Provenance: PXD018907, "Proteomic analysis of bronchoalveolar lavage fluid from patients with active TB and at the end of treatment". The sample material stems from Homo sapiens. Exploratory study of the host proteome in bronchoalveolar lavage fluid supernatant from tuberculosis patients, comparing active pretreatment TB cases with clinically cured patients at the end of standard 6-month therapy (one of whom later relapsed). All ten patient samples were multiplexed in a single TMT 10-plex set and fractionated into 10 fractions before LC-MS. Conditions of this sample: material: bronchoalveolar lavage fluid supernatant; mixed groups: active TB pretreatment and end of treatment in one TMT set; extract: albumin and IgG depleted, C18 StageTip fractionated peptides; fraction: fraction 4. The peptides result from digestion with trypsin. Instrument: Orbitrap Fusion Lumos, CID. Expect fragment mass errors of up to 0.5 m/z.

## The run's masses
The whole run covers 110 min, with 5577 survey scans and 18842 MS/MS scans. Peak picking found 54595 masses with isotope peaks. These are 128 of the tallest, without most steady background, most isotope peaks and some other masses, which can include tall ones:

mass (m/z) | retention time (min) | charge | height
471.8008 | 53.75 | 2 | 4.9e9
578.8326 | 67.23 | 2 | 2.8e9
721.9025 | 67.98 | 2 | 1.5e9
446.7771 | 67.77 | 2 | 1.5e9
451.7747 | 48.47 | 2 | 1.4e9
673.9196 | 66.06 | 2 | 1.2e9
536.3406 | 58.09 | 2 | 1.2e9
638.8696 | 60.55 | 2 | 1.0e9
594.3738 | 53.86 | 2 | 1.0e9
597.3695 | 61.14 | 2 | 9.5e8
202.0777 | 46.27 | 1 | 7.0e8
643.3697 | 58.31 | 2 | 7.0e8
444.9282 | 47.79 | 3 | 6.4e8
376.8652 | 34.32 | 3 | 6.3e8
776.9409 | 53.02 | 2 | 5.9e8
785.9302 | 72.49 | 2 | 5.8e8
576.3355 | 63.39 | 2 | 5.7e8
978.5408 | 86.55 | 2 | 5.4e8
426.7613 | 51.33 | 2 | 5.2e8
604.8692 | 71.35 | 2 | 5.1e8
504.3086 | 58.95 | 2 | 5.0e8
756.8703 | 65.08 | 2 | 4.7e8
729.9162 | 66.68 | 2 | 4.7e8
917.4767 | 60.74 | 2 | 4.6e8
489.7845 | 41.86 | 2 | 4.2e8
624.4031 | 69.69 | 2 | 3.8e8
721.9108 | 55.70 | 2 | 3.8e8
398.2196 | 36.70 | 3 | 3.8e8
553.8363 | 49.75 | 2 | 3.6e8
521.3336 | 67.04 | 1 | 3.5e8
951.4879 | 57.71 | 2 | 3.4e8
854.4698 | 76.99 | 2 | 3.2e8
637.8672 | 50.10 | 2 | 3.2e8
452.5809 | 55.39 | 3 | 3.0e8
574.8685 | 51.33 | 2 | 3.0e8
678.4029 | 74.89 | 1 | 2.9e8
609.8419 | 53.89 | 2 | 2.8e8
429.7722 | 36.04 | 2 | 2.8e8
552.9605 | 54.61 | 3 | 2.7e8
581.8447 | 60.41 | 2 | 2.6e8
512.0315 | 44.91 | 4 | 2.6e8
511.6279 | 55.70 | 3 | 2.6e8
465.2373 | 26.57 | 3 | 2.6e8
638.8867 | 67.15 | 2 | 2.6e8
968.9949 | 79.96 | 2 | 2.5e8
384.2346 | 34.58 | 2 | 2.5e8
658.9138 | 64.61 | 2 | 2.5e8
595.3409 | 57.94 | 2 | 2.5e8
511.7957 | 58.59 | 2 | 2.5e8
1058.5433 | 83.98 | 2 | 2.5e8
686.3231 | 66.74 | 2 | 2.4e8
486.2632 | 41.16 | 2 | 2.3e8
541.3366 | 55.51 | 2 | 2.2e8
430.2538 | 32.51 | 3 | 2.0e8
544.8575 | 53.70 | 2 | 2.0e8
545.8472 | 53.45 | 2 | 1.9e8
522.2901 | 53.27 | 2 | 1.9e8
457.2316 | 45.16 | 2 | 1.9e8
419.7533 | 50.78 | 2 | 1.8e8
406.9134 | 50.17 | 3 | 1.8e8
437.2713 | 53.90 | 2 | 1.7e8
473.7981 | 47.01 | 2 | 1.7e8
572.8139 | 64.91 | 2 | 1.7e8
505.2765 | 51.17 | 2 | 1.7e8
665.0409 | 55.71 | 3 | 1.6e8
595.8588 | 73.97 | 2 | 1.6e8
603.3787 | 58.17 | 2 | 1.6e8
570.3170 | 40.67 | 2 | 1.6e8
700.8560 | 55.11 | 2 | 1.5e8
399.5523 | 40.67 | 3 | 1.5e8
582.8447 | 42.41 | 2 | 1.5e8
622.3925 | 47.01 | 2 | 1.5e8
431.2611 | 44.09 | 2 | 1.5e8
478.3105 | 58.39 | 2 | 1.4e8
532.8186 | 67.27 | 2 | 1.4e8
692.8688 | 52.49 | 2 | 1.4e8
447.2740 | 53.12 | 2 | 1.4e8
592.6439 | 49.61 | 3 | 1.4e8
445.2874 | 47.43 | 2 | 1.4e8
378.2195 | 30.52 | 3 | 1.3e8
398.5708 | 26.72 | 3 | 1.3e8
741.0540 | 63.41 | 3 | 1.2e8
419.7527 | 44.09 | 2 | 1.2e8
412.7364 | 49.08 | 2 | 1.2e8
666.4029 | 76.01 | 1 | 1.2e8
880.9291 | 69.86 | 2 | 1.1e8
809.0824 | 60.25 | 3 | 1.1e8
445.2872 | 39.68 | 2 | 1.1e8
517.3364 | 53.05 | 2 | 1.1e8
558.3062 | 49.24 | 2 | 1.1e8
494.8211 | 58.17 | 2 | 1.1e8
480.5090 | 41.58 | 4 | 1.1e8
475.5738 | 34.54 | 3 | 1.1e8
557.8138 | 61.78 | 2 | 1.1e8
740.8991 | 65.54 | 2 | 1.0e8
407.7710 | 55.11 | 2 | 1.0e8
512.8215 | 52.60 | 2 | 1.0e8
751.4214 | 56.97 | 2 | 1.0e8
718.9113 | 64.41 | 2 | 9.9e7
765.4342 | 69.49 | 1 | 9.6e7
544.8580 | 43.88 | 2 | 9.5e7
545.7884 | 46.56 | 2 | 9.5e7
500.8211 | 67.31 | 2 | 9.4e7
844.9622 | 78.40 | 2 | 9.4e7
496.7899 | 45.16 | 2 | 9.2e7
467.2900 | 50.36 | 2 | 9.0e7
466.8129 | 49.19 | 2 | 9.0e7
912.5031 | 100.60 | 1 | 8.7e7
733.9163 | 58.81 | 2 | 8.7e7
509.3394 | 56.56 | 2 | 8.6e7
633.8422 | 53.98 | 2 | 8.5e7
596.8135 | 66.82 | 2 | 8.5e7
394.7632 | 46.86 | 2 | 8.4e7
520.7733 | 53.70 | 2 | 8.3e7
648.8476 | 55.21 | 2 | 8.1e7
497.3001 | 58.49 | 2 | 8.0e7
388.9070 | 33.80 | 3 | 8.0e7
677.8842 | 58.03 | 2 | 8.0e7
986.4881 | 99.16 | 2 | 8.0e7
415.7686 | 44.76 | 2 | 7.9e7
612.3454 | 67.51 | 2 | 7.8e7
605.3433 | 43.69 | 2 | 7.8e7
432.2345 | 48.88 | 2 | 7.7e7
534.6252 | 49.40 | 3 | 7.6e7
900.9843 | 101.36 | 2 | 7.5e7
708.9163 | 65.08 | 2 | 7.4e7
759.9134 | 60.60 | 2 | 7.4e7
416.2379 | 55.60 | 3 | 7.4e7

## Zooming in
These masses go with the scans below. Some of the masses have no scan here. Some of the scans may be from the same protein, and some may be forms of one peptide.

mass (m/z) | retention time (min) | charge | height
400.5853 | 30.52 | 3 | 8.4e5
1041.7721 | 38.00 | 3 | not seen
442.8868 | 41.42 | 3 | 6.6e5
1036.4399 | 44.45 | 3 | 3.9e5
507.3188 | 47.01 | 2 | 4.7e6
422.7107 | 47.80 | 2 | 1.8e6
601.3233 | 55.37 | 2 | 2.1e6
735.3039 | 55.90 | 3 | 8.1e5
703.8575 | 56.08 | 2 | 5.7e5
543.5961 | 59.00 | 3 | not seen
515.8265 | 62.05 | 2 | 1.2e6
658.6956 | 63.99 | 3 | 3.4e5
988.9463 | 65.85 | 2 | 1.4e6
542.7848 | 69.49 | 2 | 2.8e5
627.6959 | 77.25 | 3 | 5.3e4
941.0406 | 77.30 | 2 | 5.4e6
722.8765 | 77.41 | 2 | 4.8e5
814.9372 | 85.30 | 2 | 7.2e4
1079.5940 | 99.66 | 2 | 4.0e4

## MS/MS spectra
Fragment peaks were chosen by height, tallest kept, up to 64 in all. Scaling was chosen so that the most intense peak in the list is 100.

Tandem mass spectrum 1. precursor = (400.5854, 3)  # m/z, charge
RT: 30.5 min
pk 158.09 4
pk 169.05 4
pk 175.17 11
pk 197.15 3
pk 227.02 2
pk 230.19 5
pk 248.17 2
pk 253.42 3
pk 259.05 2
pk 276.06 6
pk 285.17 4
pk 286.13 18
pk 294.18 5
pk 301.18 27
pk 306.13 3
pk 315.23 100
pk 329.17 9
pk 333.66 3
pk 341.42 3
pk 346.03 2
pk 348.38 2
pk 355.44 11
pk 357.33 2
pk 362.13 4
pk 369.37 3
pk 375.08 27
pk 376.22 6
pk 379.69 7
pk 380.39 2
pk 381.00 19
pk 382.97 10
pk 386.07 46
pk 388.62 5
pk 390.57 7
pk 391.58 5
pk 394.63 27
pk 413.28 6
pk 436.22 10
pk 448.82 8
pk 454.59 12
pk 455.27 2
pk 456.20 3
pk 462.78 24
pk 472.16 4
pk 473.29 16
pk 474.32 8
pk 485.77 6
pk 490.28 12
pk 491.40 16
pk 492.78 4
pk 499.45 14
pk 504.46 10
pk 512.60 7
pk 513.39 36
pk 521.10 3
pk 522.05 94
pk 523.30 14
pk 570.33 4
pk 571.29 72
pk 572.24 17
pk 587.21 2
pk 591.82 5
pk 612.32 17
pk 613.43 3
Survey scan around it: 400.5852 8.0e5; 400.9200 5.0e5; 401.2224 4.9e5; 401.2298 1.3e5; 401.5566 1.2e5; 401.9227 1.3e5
Explained peaks:
175.17	y1
276.06	y2
286.13	y5^2
301.18	a1
315.23	b4^2
329.17	b1
375.08	y3
376.22	y3+i
386.07	b2
394.63	p-H2O^3
436.22	y8^2
462.78	b7^2
473.29	b3
504.46	b8-H2O^2
513.39	b8^2
571.29	y5
572.24	y5+i
Possible sequences: {"[TMT6plex]-VGSRPVVTR": "99%"}

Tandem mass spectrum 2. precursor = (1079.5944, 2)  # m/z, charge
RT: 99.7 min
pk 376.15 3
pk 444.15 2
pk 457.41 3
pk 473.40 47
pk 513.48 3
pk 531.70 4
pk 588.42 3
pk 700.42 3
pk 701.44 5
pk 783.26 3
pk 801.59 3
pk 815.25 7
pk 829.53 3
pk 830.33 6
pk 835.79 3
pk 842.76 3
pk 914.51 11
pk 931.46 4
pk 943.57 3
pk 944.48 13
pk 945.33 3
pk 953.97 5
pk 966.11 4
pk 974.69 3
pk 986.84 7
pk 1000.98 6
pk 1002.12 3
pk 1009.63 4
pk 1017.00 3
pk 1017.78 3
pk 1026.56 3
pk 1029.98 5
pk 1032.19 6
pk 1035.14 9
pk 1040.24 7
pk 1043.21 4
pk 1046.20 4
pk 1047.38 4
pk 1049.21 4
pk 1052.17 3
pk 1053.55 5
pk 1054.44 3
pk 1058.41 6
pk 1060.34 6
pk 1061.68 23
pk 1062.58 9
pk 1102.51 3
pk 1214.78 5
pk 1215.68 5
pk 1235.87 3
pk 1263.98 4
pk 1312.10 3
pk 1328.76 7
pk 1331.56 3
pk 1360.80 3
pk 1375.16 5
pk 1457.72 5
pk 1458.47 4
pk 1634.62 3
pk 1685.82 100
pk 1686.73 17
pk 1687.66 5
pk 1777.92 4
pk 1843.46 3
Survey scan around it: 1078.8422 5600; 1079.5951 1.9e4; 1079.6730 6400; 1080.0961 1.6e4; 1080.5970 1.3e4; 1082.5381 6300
Explained peaks:
376.15	y1
473.40	y2
588.42	y3
700.42	b4
701.44	y4
801.59	a5
829.53	b5
943.57	y6
944.48	b6
945.33	b6+i
1102.51	b8
1214.78	y9
1328.76	b10
1457.72	b11
1685.82	b13
1686.73	b13+i
Possible sequences: {"[TMT6plex]-LWNGEDSALLELDPK[TMT6plex]": "99%"}

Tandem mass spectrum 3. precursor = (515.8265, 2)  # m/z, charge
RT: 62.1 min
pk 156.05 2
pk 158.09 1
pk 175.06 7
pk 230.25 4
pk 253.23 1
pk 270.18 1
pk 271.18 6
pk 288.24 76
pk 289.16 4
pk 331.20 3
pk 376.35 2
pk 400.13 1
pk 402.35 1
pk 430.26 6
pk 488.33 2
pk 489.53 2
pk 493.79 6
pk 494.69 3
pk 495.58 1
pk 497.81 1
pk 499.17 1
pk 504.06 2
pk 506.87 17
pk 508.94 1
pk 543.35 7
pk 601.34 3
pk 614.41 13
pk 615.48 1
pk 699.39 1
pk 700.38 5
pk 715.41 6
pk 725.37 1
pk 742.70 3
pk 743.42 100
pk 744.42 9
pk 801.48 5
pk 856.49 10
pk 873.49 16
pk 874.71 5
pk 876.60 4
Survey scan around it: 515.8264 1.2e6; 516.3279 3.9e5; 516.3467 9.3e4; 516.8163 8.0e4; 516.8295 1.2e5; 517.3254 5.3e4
Explained peaks:
175.06	y1
271.18	y2-NH3
288.24	y2
331.20	b1
430.26	b2
506.87	p-H2O^2
543.35	b3
601.34	y5
614.41	b4
615.48	b4+i
700.38	y6
715.41	a5
743.42	b5
744.42	b5+i
856.49	b6
Possible sequences: {"[TMT6plex]-TVLAELR": "99%"}

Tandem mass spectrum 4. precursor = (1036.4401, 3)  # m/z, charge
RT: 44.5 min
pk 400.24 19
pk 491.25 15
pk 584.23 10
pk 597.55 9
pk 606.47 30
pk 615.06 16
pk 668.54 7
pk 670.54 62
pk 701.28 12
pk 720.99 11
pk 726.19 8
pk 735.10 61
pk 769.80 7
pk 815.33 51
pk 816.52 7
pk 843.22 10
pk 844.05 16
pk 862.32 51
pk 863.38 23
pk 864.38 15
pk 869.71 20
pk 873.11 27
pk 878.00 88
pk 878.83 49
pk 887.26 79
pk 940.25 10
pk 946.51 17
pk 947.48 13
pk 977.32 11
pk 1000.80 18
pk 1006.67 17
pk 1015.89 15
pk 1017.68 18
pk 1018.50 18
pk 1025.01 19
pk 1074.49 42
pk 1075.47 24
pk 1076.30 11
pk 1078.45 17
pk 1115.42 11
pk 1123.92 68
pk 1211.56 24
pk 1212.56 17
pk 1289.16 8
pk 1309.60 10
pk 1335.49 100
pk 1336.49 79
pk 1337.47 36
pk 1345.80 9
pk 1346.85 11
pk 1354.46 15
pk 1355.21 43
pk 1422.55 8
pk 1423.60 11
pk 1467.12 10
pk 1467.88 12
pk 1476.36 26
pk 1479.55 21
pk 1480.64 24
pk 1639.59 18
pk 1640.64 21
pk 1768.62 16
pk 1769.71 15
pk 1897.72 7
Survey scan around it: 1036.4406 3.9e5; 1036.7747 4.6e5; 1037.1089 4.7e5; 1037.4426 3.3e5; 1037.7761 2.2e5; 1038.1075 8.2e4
Explained peaks:
400.24	y3
491.25	b2
584.23	y5-NH3
606.47	b8^2
668.54	y11^2
670.54	b9^2
701.28	b4
735.10	b10^2
815.33	b5
816.52	b5+i
843.22	b12^2
862.32	y7
863.38	y7+i
873.11	y22^3
878.00	b13-H2O^2
887.26	b13^2
946.51	b6
947.48	b6+i
977.32	y8
1015.89	b15^2
1017.68	y17^2
1074.49	b7
1075.47	b7+i
1078.45	y9
1123.92	b17^2
1211.56	b8
1212.56	b8+i
1335.49	y11
1336.49	y11+i
1354.46	b21^2
1422.55	y12
1467.12	b23^2
1479.55	y13
1480.64	y13+i
1639.59	y14
1640.64	y14+i
1768.62	y15
1769.71	y15+i
Possible sequences: {"[TMT6plex]-TC[Carbamidomethyl]PLNMQHQEC[Carbamidomethyl]GSPC[Carbamidomethyl]TDTC[Carbamidomethyl]SNPQR": "99%"}

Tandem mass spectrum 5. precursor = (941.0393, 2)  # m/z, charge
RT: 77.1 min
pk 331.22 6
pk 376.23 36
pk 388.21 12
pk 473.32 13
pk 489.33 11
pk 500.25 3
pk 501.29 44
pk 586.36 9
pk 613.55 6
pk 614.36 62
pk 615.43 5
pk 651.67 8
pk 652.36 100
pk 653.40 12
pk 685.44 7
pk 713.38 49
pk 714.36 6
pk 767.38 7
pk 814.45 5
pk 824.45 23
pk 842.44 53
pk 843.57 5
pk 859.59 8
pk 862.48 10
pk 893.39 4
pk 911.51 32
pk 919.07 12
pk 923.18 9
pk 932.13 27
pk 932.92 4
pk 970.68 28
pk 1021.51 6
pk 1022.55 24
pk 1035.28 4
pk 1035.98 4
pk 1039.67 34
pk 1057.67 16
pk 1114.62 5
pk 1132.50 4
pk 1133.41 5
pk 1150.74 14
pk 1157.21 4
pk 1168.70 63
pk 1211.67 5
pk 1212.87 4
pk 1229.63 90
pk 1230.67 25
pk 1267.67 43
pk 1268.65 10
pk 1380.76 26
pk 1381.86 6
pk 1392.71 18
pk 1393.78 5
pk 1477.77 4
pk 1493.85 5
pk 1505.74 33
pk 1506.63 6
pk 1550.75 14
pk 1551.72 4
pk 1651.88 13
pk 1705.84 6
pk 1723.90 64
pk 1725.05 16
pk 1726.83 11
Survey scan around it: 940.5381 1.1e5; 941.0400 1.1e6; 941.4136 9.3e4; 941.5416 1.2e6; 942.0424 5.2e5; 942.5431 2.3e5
Explained peaks:
331.22	b1
376.23	y1
388.21	b2
473.32	a3
489.33	y2
501.29	b3
586.36	a4
614.36	b4
615.43	b4+i
652.36	y3
653.40	y3+i
685.44	a5
713.38	b5
714.36	b5+i
767.38	y4
814.45	a6
824.45	y5
842.44	b6
843.57	b6+i
893.39	y6-H2O
911.51	y6
932.13	p-H2O^2
970.68	b7
1021.51	y7-H2O
1022.55	y7-NH3
1039.67	y7
1057.67	b8
1114.62	b9
1168.70	y8
1211.67	b10-H2O
1212.87	b10-H2O+i
1229.63	b10
1230.67	b10+i
1267.67	y9
1268.65	y9+i
1380.76	y10
1381.86	y10+i
1392.71	b11
1393.78	b11+i
1477.77	a12
1493.85	y11
1505.74	b12
1506.63	b12+i
1550.75	y12
1551.72	y12+i
Possible sequences: {"[TMT6plex]-TGLLVEQSGDYIK[TMT6plex]": "99%"}

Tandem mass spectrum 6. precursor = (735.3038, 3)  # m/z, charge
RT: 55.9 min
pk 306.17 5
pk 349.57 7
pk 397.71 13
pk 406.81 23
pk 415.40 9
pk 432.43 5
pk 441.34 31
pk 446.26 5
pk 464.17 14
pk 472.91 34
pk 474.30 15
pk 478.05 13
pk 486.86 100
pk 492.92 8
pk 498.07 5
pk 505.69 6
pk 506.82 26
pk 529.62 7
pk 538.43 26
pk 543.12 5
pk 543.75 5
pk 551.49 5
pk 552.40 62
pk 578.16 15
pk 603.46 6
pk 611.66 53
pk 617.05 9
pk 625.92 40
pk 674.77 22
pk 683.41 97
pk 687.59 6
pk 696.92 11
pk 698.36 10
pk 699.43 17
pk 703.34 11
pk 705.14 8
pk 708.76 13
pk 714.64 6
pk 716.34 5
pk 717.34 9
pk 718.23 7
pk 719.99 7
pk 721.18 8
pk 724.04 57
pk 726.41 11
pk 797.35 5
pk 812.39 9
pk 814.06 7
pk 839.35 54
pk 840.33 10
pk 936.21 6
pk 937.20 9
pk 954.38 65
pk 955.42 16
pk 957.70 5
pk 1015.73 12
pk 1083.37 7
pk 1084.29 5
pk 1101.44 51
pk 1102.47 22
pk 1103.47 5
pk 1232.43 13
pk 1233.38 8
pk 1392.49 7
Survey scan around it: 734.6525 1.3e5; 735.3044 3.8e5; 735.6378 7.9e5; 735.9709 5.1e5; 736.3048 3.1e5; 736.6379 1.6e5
Explained peaks:
306.17	b3^2
406.81	b5^2
464.17	y3
474.30	b2
486.86	b6^2
551.49	y8^2
552.40	b7^2
578.16	y4
617.05	y9^2 or b8-H2O^2
625.92	b8^2
674.77	b9-NH3^2 or b9-H2O^2
683.41	b9^2
696.92	y10^2
698.36	b4
721.18	y5-NH3
797.35	y12^2
812.39	b5
814.06	b11^2
839.35	y6
840.33	y6+i
954.38	y7
1015.73	b14^2
1083.37	y8-H2O
1084.29	y8-H2O+i
1101.44	y8
1102.47	y8+i
1232.43	y9
1233.38	y9+i
1392.49	y10
Possible sequences: {"[TMT6plex]-PFHSNC[Carbamidomethyl]MFDTC[Carbamidomethyl]NC[Carbamidomethyl]ER": "99%"}

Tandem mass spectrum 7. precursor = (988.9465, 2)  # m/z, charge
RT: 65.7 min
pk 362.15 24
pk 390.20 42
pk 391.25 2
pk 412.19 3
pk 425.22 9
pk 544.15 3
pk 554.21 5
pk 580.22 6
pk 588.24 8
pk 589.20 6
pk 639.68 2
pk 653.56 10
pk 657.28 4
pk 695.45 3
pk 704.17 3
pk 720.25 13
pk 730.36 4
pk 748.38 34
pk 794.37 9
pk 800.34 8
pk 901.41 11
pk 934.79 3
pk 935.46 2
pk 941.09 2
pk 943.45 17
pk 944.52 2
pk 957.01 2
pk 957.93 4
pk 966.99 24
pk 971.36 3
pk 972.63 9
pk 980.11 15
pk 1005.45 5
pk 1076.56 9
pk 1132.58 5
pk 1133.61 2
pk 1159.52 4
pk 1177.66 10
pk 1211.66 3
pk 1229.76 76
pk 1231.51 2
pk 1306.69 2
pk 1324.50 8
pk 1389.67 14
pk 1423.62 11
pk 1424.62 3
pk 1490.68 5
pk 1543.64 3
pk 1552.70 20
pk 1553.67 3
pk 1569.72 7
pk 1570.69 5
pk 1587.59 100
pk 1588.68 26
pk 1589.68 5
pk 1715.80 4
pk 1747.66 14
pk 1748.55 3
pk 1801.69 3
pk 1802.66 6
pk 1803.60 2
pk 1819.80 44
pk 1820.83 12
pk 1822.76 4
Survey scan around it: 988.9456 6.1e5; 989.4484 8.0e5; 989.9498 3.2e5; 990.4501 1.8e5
Explained peaks:
362.15	a1
390.20	b1
391.25	b1+i
425.22	y3
554.21	y4
588.24	b3
653.56	y5
695.45	y11^2
720.25	a4
730.36	b4-H2O
748.38	b4
794.37	y13^2
800.34	y6
901.41	y7
972.63	y8
980.11	p-H2O^2
1005.45	b6
1076.56	b7
1132.58	y9
1133.61	y9+i
1159.52	b8-H2O
1177.66	b8
1211.66	y10-H2O
1229.76	y10
1306.69	b9-H2O
1324.50	b9
1389.67	y11
1423.62	b10
1424.62	b10+i
1490.68	y12
1552.70	b11
1553.67	b11+i
1569.72	y13-H2O
1587.59	y13
1588.68	y13+i
1715.80	b12
1802.66	b13
1803.60	b13+i
Possible sequences: {"[TMT6plex]-C[Carbamidomethyl]PTC[Carbamidomethyl]PC[Carbamidomethyl]ATFVEYSR": "99%"}

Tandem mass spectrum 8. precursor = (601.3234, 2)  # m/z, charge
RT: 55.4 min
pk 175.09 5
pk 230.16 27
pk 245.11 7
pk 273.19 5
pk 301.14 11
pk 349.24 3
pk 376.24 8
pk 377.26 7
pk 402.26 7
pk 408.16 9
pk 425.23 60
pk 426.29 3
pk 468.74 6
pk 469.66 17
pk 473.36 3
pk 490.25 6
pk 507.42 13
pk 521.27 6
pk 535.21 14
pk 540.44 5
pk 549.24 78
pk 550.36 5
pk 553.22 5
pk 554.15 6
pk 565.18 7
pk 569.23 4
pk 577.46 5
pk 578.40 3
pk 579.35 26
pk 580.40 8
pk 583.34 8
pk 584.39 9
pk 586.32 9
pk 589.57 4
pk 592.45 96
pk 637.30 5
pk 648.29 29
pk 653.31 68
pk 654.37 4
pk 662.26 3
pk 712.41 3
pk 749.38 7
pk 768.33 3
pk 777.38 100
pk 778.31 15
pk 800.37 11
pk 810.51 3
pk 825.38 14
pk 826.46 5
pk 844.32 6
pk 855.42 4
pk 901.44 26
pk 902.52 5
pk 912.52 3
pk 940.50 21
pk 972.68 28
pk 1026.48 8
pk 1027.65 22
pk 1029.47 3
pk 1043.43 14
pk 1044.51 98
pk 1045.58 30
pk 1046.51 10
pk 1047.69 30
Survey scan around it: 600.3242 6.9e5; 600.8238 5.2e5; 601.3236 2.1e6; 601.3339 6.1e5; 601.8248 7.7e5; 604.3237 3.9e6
Against scan 7, the neutral mass is about 775.25 Da lighter. Recurring here: scan 7's y3, y4, y5, y6 and y7. Shifted by that mass: that scan's b7 to 301.14 (b1 here), b8 to 402.26 (b2 here), b9 to 549.24 (b3 here), b10 to 648.29 (b4 here), b11 to 777.38 (b5 here).
Explained peaks:
175.09	y1
245.11	y2-NH3
273.19	a1
301.14	b1
402.26	b2
408.16	y3-NH3
425.23	y3
426.29	y3+i
521.27	a3
549.24	b3
550.36	b3+i
554.15	y4
592.45	p-H2O^2
648.29	b4
653.31	y5
654.37	y5+i
749.38	a5
777.38	b5
778.31	b5+i
800.37	y6
901.44	y7
902.52	y7+i
912.52	a6
940.50	b6
1027.65	b7
Possible sequences: {"[TMT6plex]-ATFVEYSR": "99%"}

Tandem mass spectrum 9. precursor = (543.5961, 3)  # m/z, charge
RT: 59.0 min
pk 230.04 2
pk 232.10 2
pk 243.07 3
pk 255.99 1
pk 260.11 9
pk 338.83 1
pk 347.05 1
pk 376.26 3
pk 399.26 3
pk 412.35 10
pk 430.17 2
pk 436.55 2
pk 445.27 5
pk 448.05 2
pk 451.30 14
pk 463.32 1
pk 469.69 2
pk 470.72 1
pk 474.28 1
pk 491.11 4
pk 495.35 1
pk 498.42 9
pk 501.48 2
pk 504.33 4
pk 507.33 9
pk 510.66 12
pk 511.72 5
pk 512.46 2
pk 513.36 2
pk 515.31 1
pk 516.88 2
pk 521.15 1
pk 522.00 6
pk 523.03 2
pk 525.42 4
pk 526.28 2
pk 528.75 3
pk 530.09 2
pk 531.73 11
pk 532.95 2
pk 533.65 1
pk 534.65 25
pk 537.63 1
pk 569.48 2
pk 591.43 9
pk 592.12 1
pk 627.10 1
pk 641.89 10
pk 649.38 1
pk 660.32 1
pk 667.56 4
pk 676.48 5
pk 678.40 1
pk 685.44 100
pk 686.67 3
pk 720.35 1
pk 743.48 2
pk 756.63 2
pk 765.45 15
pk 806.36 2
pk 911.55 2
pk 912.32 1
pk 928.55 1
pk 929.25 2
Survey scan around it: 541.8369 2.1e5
Explained peaks:
260.11	b2
376.26	y1
412.35	y4^2
430.17	b4-H2O
469.69	y5^2
498.42	y6^2
510.66	y10^3
591.43	y7^2
641.89	y8^2
685.44	y9^2
765.45	y10^2
Possible sequences: {"VC[Carbamidomethyl]STWGDFHYK[TMT6plex]": "99%"}

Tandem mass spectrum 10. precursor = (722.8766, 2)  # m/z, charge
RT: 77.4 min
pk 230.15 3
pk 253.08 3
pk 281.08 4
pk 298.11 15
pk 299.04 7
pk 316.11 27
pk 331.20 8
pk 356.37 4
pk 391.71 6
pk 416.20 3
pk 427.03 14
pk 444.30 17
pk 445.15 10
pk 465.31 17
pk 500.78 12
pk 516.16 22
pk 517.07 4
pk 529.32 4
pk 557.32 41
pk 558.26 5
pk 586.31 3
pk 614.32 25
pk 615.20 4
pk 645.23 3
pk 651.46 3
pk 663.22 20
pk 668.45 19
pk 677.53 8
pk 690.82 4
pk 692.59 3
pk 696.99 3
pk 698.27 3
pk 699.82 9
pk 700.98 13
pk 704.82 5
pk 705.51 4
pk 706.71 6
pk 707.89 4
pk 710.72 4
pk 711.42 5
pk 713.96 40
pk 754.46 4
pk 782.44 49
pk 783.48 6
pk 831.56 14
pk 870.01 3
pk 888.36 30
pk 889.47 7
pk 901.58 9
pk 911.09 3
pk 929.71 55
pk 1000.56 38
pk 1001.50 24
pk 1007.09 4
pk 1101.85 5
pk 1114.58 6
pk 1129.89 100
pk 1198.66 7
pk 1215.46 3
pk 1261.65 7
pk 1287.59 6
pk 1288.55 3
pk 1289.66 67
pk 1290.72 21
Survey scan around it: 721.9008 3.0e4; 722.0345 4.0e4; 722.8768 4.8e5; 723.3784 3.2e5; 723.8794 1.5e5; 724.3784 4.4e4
Explained peaks:
298.11	y2-H2O
316.11	y2
331.20	b1
444.30	b2
445.15	y3
516.16	y4
517.07	y4+i
529.32	a3
557.32	b3
558.26	b3+i
586.31	a4
614.32	b4
615.20	b4+i
645.23	y5-H2O
663.22	y5
711.42	b5
713.96	p-H2O^2
754.46	a6
782.44	b6
783.48	b6+i
888.36	y8
889.47	y8+i
901.58	a7
929.71	b7
1000.56	b8
1114.58	y10
1261.65	a10
1289.66	b10
1290.72	b10+i
Possible sequences: {"[TMT6plex]-TLLGPAFAEC[Carbamidomethyl]H": "99%"}

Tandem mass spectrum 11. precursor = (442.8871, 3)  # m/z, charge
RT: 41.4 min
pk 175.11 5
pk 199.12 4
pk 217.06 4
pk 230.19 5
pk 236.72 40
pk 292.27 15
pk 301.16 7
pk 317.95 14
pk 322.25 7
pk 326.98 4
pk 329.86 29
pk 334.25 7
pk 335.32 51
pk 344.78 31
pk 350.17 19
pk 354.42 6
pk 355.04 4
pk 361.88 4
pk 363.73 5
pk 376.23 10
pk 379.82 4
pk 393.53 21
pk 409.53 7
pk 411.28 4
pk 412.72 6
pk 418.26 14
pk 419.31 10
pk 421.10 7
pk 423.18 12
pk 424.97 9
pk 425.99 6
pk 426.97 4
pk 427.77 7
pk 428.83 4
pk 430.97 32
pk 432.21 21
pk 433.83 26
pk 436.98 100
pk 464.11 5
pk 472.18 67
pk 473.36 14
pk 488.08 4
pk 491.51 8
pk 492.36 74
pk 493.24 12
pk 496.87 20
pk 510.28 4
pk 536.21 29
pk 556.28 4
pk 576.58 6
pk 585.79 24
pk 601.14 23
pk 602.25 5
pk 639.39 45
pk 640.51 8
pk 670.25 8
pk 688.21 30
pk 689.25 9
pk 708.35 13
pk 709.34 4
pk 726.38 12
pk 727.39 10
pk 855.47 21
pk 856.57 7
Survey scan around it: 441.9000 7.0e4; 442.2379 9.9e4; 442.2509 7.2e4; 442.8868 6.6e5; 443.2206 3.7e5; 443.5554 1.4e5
Explained peaks:
175.11	y1
236.72	y3^2
292.27	y4-H2O^2
301.16	y4^2
335.32	y2
344.78	y5^2
363.73	b4^2
418.26	y6^2
436.98	p-H2O^3
472.18	y3
473.36	y3+i
492.36	b2
493.24	b2+i
496.87	b6^2
601.14	y4
602.25	y4+i
639.39	b3
640.51	b3+i
670.25	y5-H2O
688.21	y5
689.25	y5+i
726.38	b4
855.47	b5
856.57	b5+i
Possible sequences: {"[TMT6plex]-YVFSEHC[Carbamidomethyl]R": "99%"}

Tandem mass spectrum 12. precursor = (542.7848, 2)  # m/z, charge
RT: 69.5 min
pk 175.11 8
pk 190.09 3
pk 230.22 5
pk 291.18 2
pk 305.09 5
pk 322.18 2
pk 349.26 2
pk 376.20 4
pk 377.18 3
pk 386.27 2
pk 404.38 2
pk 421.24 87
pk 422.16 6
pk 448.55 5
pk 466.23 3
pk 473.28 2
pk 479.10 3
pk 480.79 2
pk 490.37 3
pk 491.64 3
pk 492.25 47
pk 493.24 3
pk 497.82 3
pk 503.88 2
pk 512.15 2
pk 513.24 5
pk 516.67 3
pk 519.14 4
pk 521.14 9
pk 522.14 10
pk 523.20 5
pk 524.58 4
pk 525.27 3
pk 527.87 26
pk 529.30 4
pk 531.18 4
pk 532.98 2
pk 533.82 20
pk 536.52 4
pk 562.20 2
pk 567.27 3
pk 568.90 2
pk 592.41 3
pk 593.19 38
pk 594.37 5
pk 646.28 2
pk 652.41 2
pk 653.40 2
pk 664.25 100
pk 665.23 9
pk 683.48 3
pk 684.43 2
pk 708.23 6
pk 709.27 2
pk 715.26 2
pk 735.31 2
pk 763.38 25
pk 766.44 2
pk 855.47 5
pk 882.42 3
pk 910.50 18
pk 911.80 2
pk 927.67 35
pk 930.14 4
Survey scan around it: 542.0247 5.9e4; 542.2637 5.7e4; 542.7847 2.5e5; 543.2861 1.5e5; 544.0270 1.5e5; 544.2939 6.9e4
Explained peaks:
175.11	y1
322.18	y2
349.26	a1
377.18	b1
421.24	y3
422.16	y3+i
492.25	b2
493.24	b2+i
521.14	a3
531.18	b3-H2O
533.82	p-H2O^2
593.19	y5
594.37	y5+i
646.28	b4-H2O
664.25	b4
665.23	b4+i
708.23	y6
709.27	y6+i
763.38	b5
882.42	a6
910.50	b6
Possible sequences: {"[TMT6plex]-FDGDVFR": "99%"}

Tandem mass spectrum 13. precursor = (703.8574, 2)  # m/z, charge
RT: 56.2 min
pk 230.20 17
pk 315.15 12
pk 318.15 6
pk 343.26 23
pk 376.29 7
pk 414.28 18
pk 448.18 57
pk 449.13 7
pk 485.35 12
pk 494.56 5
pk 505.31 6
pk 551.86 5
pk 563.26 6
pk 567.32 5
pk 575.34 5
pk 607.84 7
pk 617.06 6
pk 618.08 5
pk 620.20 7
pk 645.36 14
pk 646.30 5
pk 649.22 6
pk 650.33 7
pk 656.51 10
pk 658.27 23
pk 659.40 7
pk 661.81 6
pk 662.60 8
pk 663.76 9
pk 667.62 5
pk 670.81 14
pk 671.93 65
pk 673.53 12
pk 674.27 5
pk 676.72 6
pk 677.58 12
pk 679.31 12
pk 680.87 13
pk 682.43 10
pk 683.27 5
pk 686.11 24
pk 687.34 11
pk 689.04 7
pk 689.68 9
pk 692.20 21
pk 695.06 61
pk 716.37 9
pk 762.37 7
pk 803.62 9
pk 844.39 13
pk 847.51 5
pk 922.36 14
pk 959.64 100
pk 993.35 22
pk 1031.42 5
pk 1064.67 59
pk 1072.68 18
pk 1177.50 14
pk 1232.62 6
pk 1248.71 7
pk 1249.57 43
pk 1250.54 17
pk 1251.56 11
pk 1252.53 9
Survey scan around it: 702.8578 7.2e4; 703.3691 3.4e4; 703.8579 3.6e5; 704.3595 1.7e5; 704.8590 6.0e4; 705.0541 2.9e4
Explained peaks:
315.15	a1
318.15	y2-NH3
343.26	b1
414.28	b2
448.18	y3
449.13	y3+i
485.35	b3
563.26	y4
645.36	b4
646.30	b4+i
674.27	y5-NH3
695.06	p-H2O^2
716.37	b5
762.37	y6
844.39	b6
922.36	y7
959.64	b7
993.35	y8
1064.67	y9
1072.68	b8
1232.62	b9
Possible sequences: {"[TMT6plex]-LAAC[Carbamidomethyl]AQDLC[Carbamidomethyl]R": "99%"}

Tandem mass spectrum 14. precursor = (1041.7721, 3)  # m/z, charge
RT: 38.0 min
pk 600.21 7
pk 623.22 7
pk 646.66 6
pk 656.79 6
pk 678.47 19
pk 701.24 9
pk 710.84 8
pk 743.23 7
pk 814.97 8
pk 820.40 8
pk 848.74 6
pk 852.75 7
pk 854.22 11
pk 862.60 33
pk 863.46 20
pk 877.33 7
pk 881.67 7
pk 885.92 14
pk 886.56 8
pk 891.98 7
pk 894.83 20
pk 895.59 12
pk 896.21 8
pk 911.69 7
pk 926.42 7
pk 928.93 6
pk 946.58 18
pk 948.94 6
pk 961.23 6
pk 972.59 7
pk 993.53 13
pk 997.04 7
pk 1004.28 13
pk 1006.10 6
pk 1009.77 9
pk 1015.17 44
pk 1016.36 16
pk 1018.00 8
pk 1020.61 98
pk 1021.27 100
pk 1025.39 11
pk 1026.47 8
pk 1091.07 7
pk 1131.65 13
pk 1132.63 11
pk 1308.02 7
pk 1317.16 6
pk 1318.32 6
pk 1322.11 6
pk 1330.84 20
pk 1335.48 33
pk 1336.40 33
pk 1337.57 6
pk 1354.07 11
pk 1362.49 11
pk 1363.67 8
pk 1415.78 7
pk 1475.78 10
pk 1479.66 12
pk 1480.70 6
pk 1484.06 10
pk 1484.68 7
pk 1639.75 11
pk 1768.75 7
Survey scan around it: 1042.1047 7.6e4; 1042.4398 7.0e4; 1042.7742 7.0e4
Against scan 4, this peptide measures about 16.00 Da heavier. The peaks in common include scan 4's b4, y7, y11, y13, y14 and y15. Shifted by that mass, divided by the ion's charge: that scan's b9^2 to 678.47, b13^2 to 894.83, b17^2 to 1131.65, b21^2 to 1362.49.
Explained peaks:
678.47	b9^2
701.24	b4
820.40	y14^2
862.60	y7
863.46	y7+i
885.92	b13-H2O^2
894.83	b13^2
948.94	y16^2
1131.65	b17^2
1317.16	y22^2
1335.48	y11
1336.40	y11+i
1362.49	b21^2
1479.66	y13
1480.70	y13+i
1484.68	b10
1639.75	y14
1768.75	y15
Possible sequences: {"[TMT6plex]-TC[Carbamidomethyl]PLNM[Oxidation]QHQEC[Carbamidomethyl]GSPC[Carbamidomethyl]TDTC[Carbamidomethyl]SNPQR": "85%", "[TMT6plex]-TC[Carbamidomethyl]PLNMQH[Oxidation]QEC[Carbamidomethyl]GSPC[Carbamidomethyl]TDTC[Carbamidomethyl]SNPQR": "5%"}

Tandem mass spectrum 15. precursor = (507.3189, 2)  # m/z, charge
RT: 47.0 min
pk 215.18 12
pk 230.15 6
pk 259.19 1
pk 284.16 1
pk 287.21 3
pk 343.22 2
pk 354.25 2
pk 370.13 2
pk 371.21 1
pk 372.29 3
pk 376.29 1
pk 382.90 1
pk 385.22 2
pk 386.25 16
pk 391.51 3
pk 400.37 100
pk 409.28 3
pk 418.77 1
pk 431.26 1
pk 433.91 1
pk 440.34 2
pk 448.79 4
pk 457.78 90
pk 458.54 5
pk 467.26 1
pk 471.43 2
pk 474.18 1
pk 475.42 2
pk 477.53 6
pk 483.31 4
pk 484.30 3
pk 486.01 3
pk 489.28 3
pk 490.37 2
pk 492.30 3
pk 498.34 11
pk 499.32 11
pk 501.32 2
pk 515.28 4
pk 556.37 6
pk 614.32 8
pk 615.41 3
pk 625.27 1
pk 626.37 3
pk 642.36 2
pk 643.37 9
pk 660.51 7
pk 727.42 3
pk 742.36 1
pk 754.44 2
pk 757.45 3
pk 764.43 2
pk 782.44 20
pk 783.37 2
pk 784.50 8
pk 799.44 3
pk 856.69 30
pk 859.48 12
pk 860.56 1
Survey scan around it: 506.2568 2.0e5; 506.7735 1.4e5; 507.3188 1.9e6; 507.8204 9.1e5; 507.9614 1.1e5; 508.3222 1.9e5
Explained peaks:
215.18	y2
287.21	b1
354.25	y3-NH3
372.29	a2
400.37	b2 or b6^2
440.34	y4-H2O
471.43	a3
498.34	p-H2O^2
499.32	b3
515.28	y5
556.37	b4
614.32	y6
643.37	b5
727.42	y7
782.44	b6-NH3
783.37	b6-NH3+i
799.44	b6
Possible sequences: {"[TMT6plex]-GLVGSRPV": "99%"}

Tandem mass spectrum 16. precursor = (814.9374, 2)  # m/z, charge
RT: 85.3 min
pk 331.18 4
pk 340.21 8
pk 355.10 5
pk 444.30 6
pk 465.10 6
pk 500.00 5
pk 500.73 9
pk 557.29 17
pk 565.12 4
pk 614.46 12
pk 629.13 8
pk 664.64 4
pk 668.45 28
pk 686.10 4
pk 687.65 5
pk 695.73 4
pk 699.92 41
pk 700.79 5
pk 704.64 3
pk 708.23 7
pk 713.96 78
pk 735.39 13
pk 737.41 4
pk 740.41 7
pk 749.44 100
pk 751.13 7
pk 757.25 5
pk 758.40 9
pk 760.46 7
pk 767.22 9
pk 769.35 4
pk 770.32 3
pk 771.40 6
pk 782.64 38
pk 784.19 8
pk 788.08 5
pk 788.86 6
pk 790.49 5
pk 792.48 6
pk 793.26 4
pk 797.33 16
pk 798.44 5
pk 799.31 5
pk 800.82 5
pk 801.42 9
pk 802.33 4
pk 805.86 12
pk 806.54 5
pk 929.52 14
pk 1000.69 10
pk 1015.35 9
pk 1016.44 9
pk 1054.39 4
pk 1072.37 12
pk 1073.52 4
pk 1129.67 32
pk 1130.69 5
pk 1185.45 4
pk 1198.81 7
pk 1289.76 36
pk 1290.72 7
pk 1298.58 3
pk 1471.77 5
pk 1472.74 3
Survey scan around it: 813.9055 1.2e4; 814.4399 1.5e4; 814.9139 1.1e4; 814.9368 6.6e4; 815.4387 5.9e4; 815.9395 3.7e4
Relative to scan 10, the neutral mass is about 184.12 Da heavier. Shared peaks include that scan's b1, b2, b3, b4, b6, b7, b8 and b10. Moved by the same mass: scan 10's y3 to 629.13 (y5 here), y4 to 699.92 (y6 here), y8 to 1072.37 (y10 here), y10 to 1298.58 (y12 here).
Explained peaks:
331.18	b1
340.21	y3
444.30	b2
557.29	b3
614.46	b4
629.13	y5
699.92	y6
700.79	y6+i
713.96	b11^2
749.44	b12^2
782.64	b6
805.86	p-H2O^2
929.52	b7
1000.69	b8
1015.35	y9
1054.39	y10-H2O
1072.37	y10
1073.52	y10+i
1129.67	b9
1130.69	b9+i
1185.45	y11
1289.76	b10
1290.72	b10+i
1298.58	y12
Possible sequences: {"[TMT6plex]-TLLGPAFAEC[Carbamidomethyl]HAL": "99%"}

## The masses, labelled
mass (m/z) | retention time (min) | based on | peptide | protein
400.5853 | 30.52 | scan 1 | [TMT6plex]-VGSRPVVTR | MUC5B
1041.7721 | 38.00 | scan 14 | [TMT6plex]-TC[Carbamidomethyl]PLNM[Oxidation]QHQEC[Carbamidomethyl]GSPC[Carbamidomethyl]TDTC[Carbamidomethyl]SNPQR (site uncertain) | MUC5B
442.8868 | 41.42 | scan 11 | [TMT6plex]-YVFSEHC[Carbamidomethyl]R | MUC5B
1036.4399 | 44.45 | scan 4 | [TMT6plex]-TC[Carbamidomethyl]PLNMQHQEC[Carbamidomethyl]GSPC[Carbamidomethyl]TDTC[Carbamidomethyl]SNPQR | MUC5B
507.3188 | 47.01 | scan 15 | [TMT6plex]-GLVGSRPV | MUC5B
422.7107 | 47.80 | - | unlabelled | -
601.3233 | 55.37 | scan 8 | [TMT6plex]-ATFVEYSR | MUC5B
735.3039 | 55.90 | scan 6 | [TMT6plex]-PFHSNC[Carbamidomethyl]MFDTC[Carbamidomethyl]NC[Carbamidomethyl]ER | MUC5B
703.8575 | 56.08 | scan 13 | [TMT6plex]-LAAC[Carbamidomethyl]AQDLC[Carbamidomethyl]R | MUC5B
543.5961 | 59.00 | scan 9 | VC[Carbamidomethyl]STWGDFHYK[TMT6plex] | MUC5B
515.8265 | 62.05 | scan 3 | [TMT6plex]-TVLAELR | MUC5B (or a close relative)
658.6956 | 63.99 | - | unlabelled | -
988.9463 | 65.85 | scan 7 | [TMT6plex]-C[Carbamidomethyl]PTC[Carbamidomethyl]PC[Carbamidomethyl]ATFVEYSR | MUC5B
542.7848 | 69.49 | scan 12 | [TMT6plex]-FDGDVFR | MUC5B (or a close relative)
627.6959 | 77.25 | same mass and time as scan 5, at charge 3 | [TMT6plex]-TGLLVEQSGDYIK[TMT6plex] | MUC5B
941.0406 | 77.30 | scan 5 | [TMT6plex]-TGLLVEQSGDYIK[TMT6plex] | MUC5B
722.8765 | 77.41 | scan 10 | [TMT6plex]-TLLGPAFAEC[Carbamidomethyl]H | MUC5B
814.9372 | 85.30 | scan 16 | [TMT6plex]-TLLGPAFAEC[Carbamidomethyl]HAL | MUC5B
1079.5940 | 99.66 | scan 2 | [TMT6plex]-LWNGEDSALLELDPK[TMT6plex] | MUC5B

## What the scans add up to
- Scans 1, 2, 3, 4, 5, 6, 7, 8, 9, 10, 11, 12, 13, 14, 15 and 16: 15 peptides of Mucin-5B (MUC5B, Q9HC84). These scans cover residues 76-86, 88-94, 101-108, 121-131, 162-174, 184-198, 265-277, 284-307, 328-351, 461-467 and 643-657 of its 5762 residues. 2 of the peptides could also come from a close relative.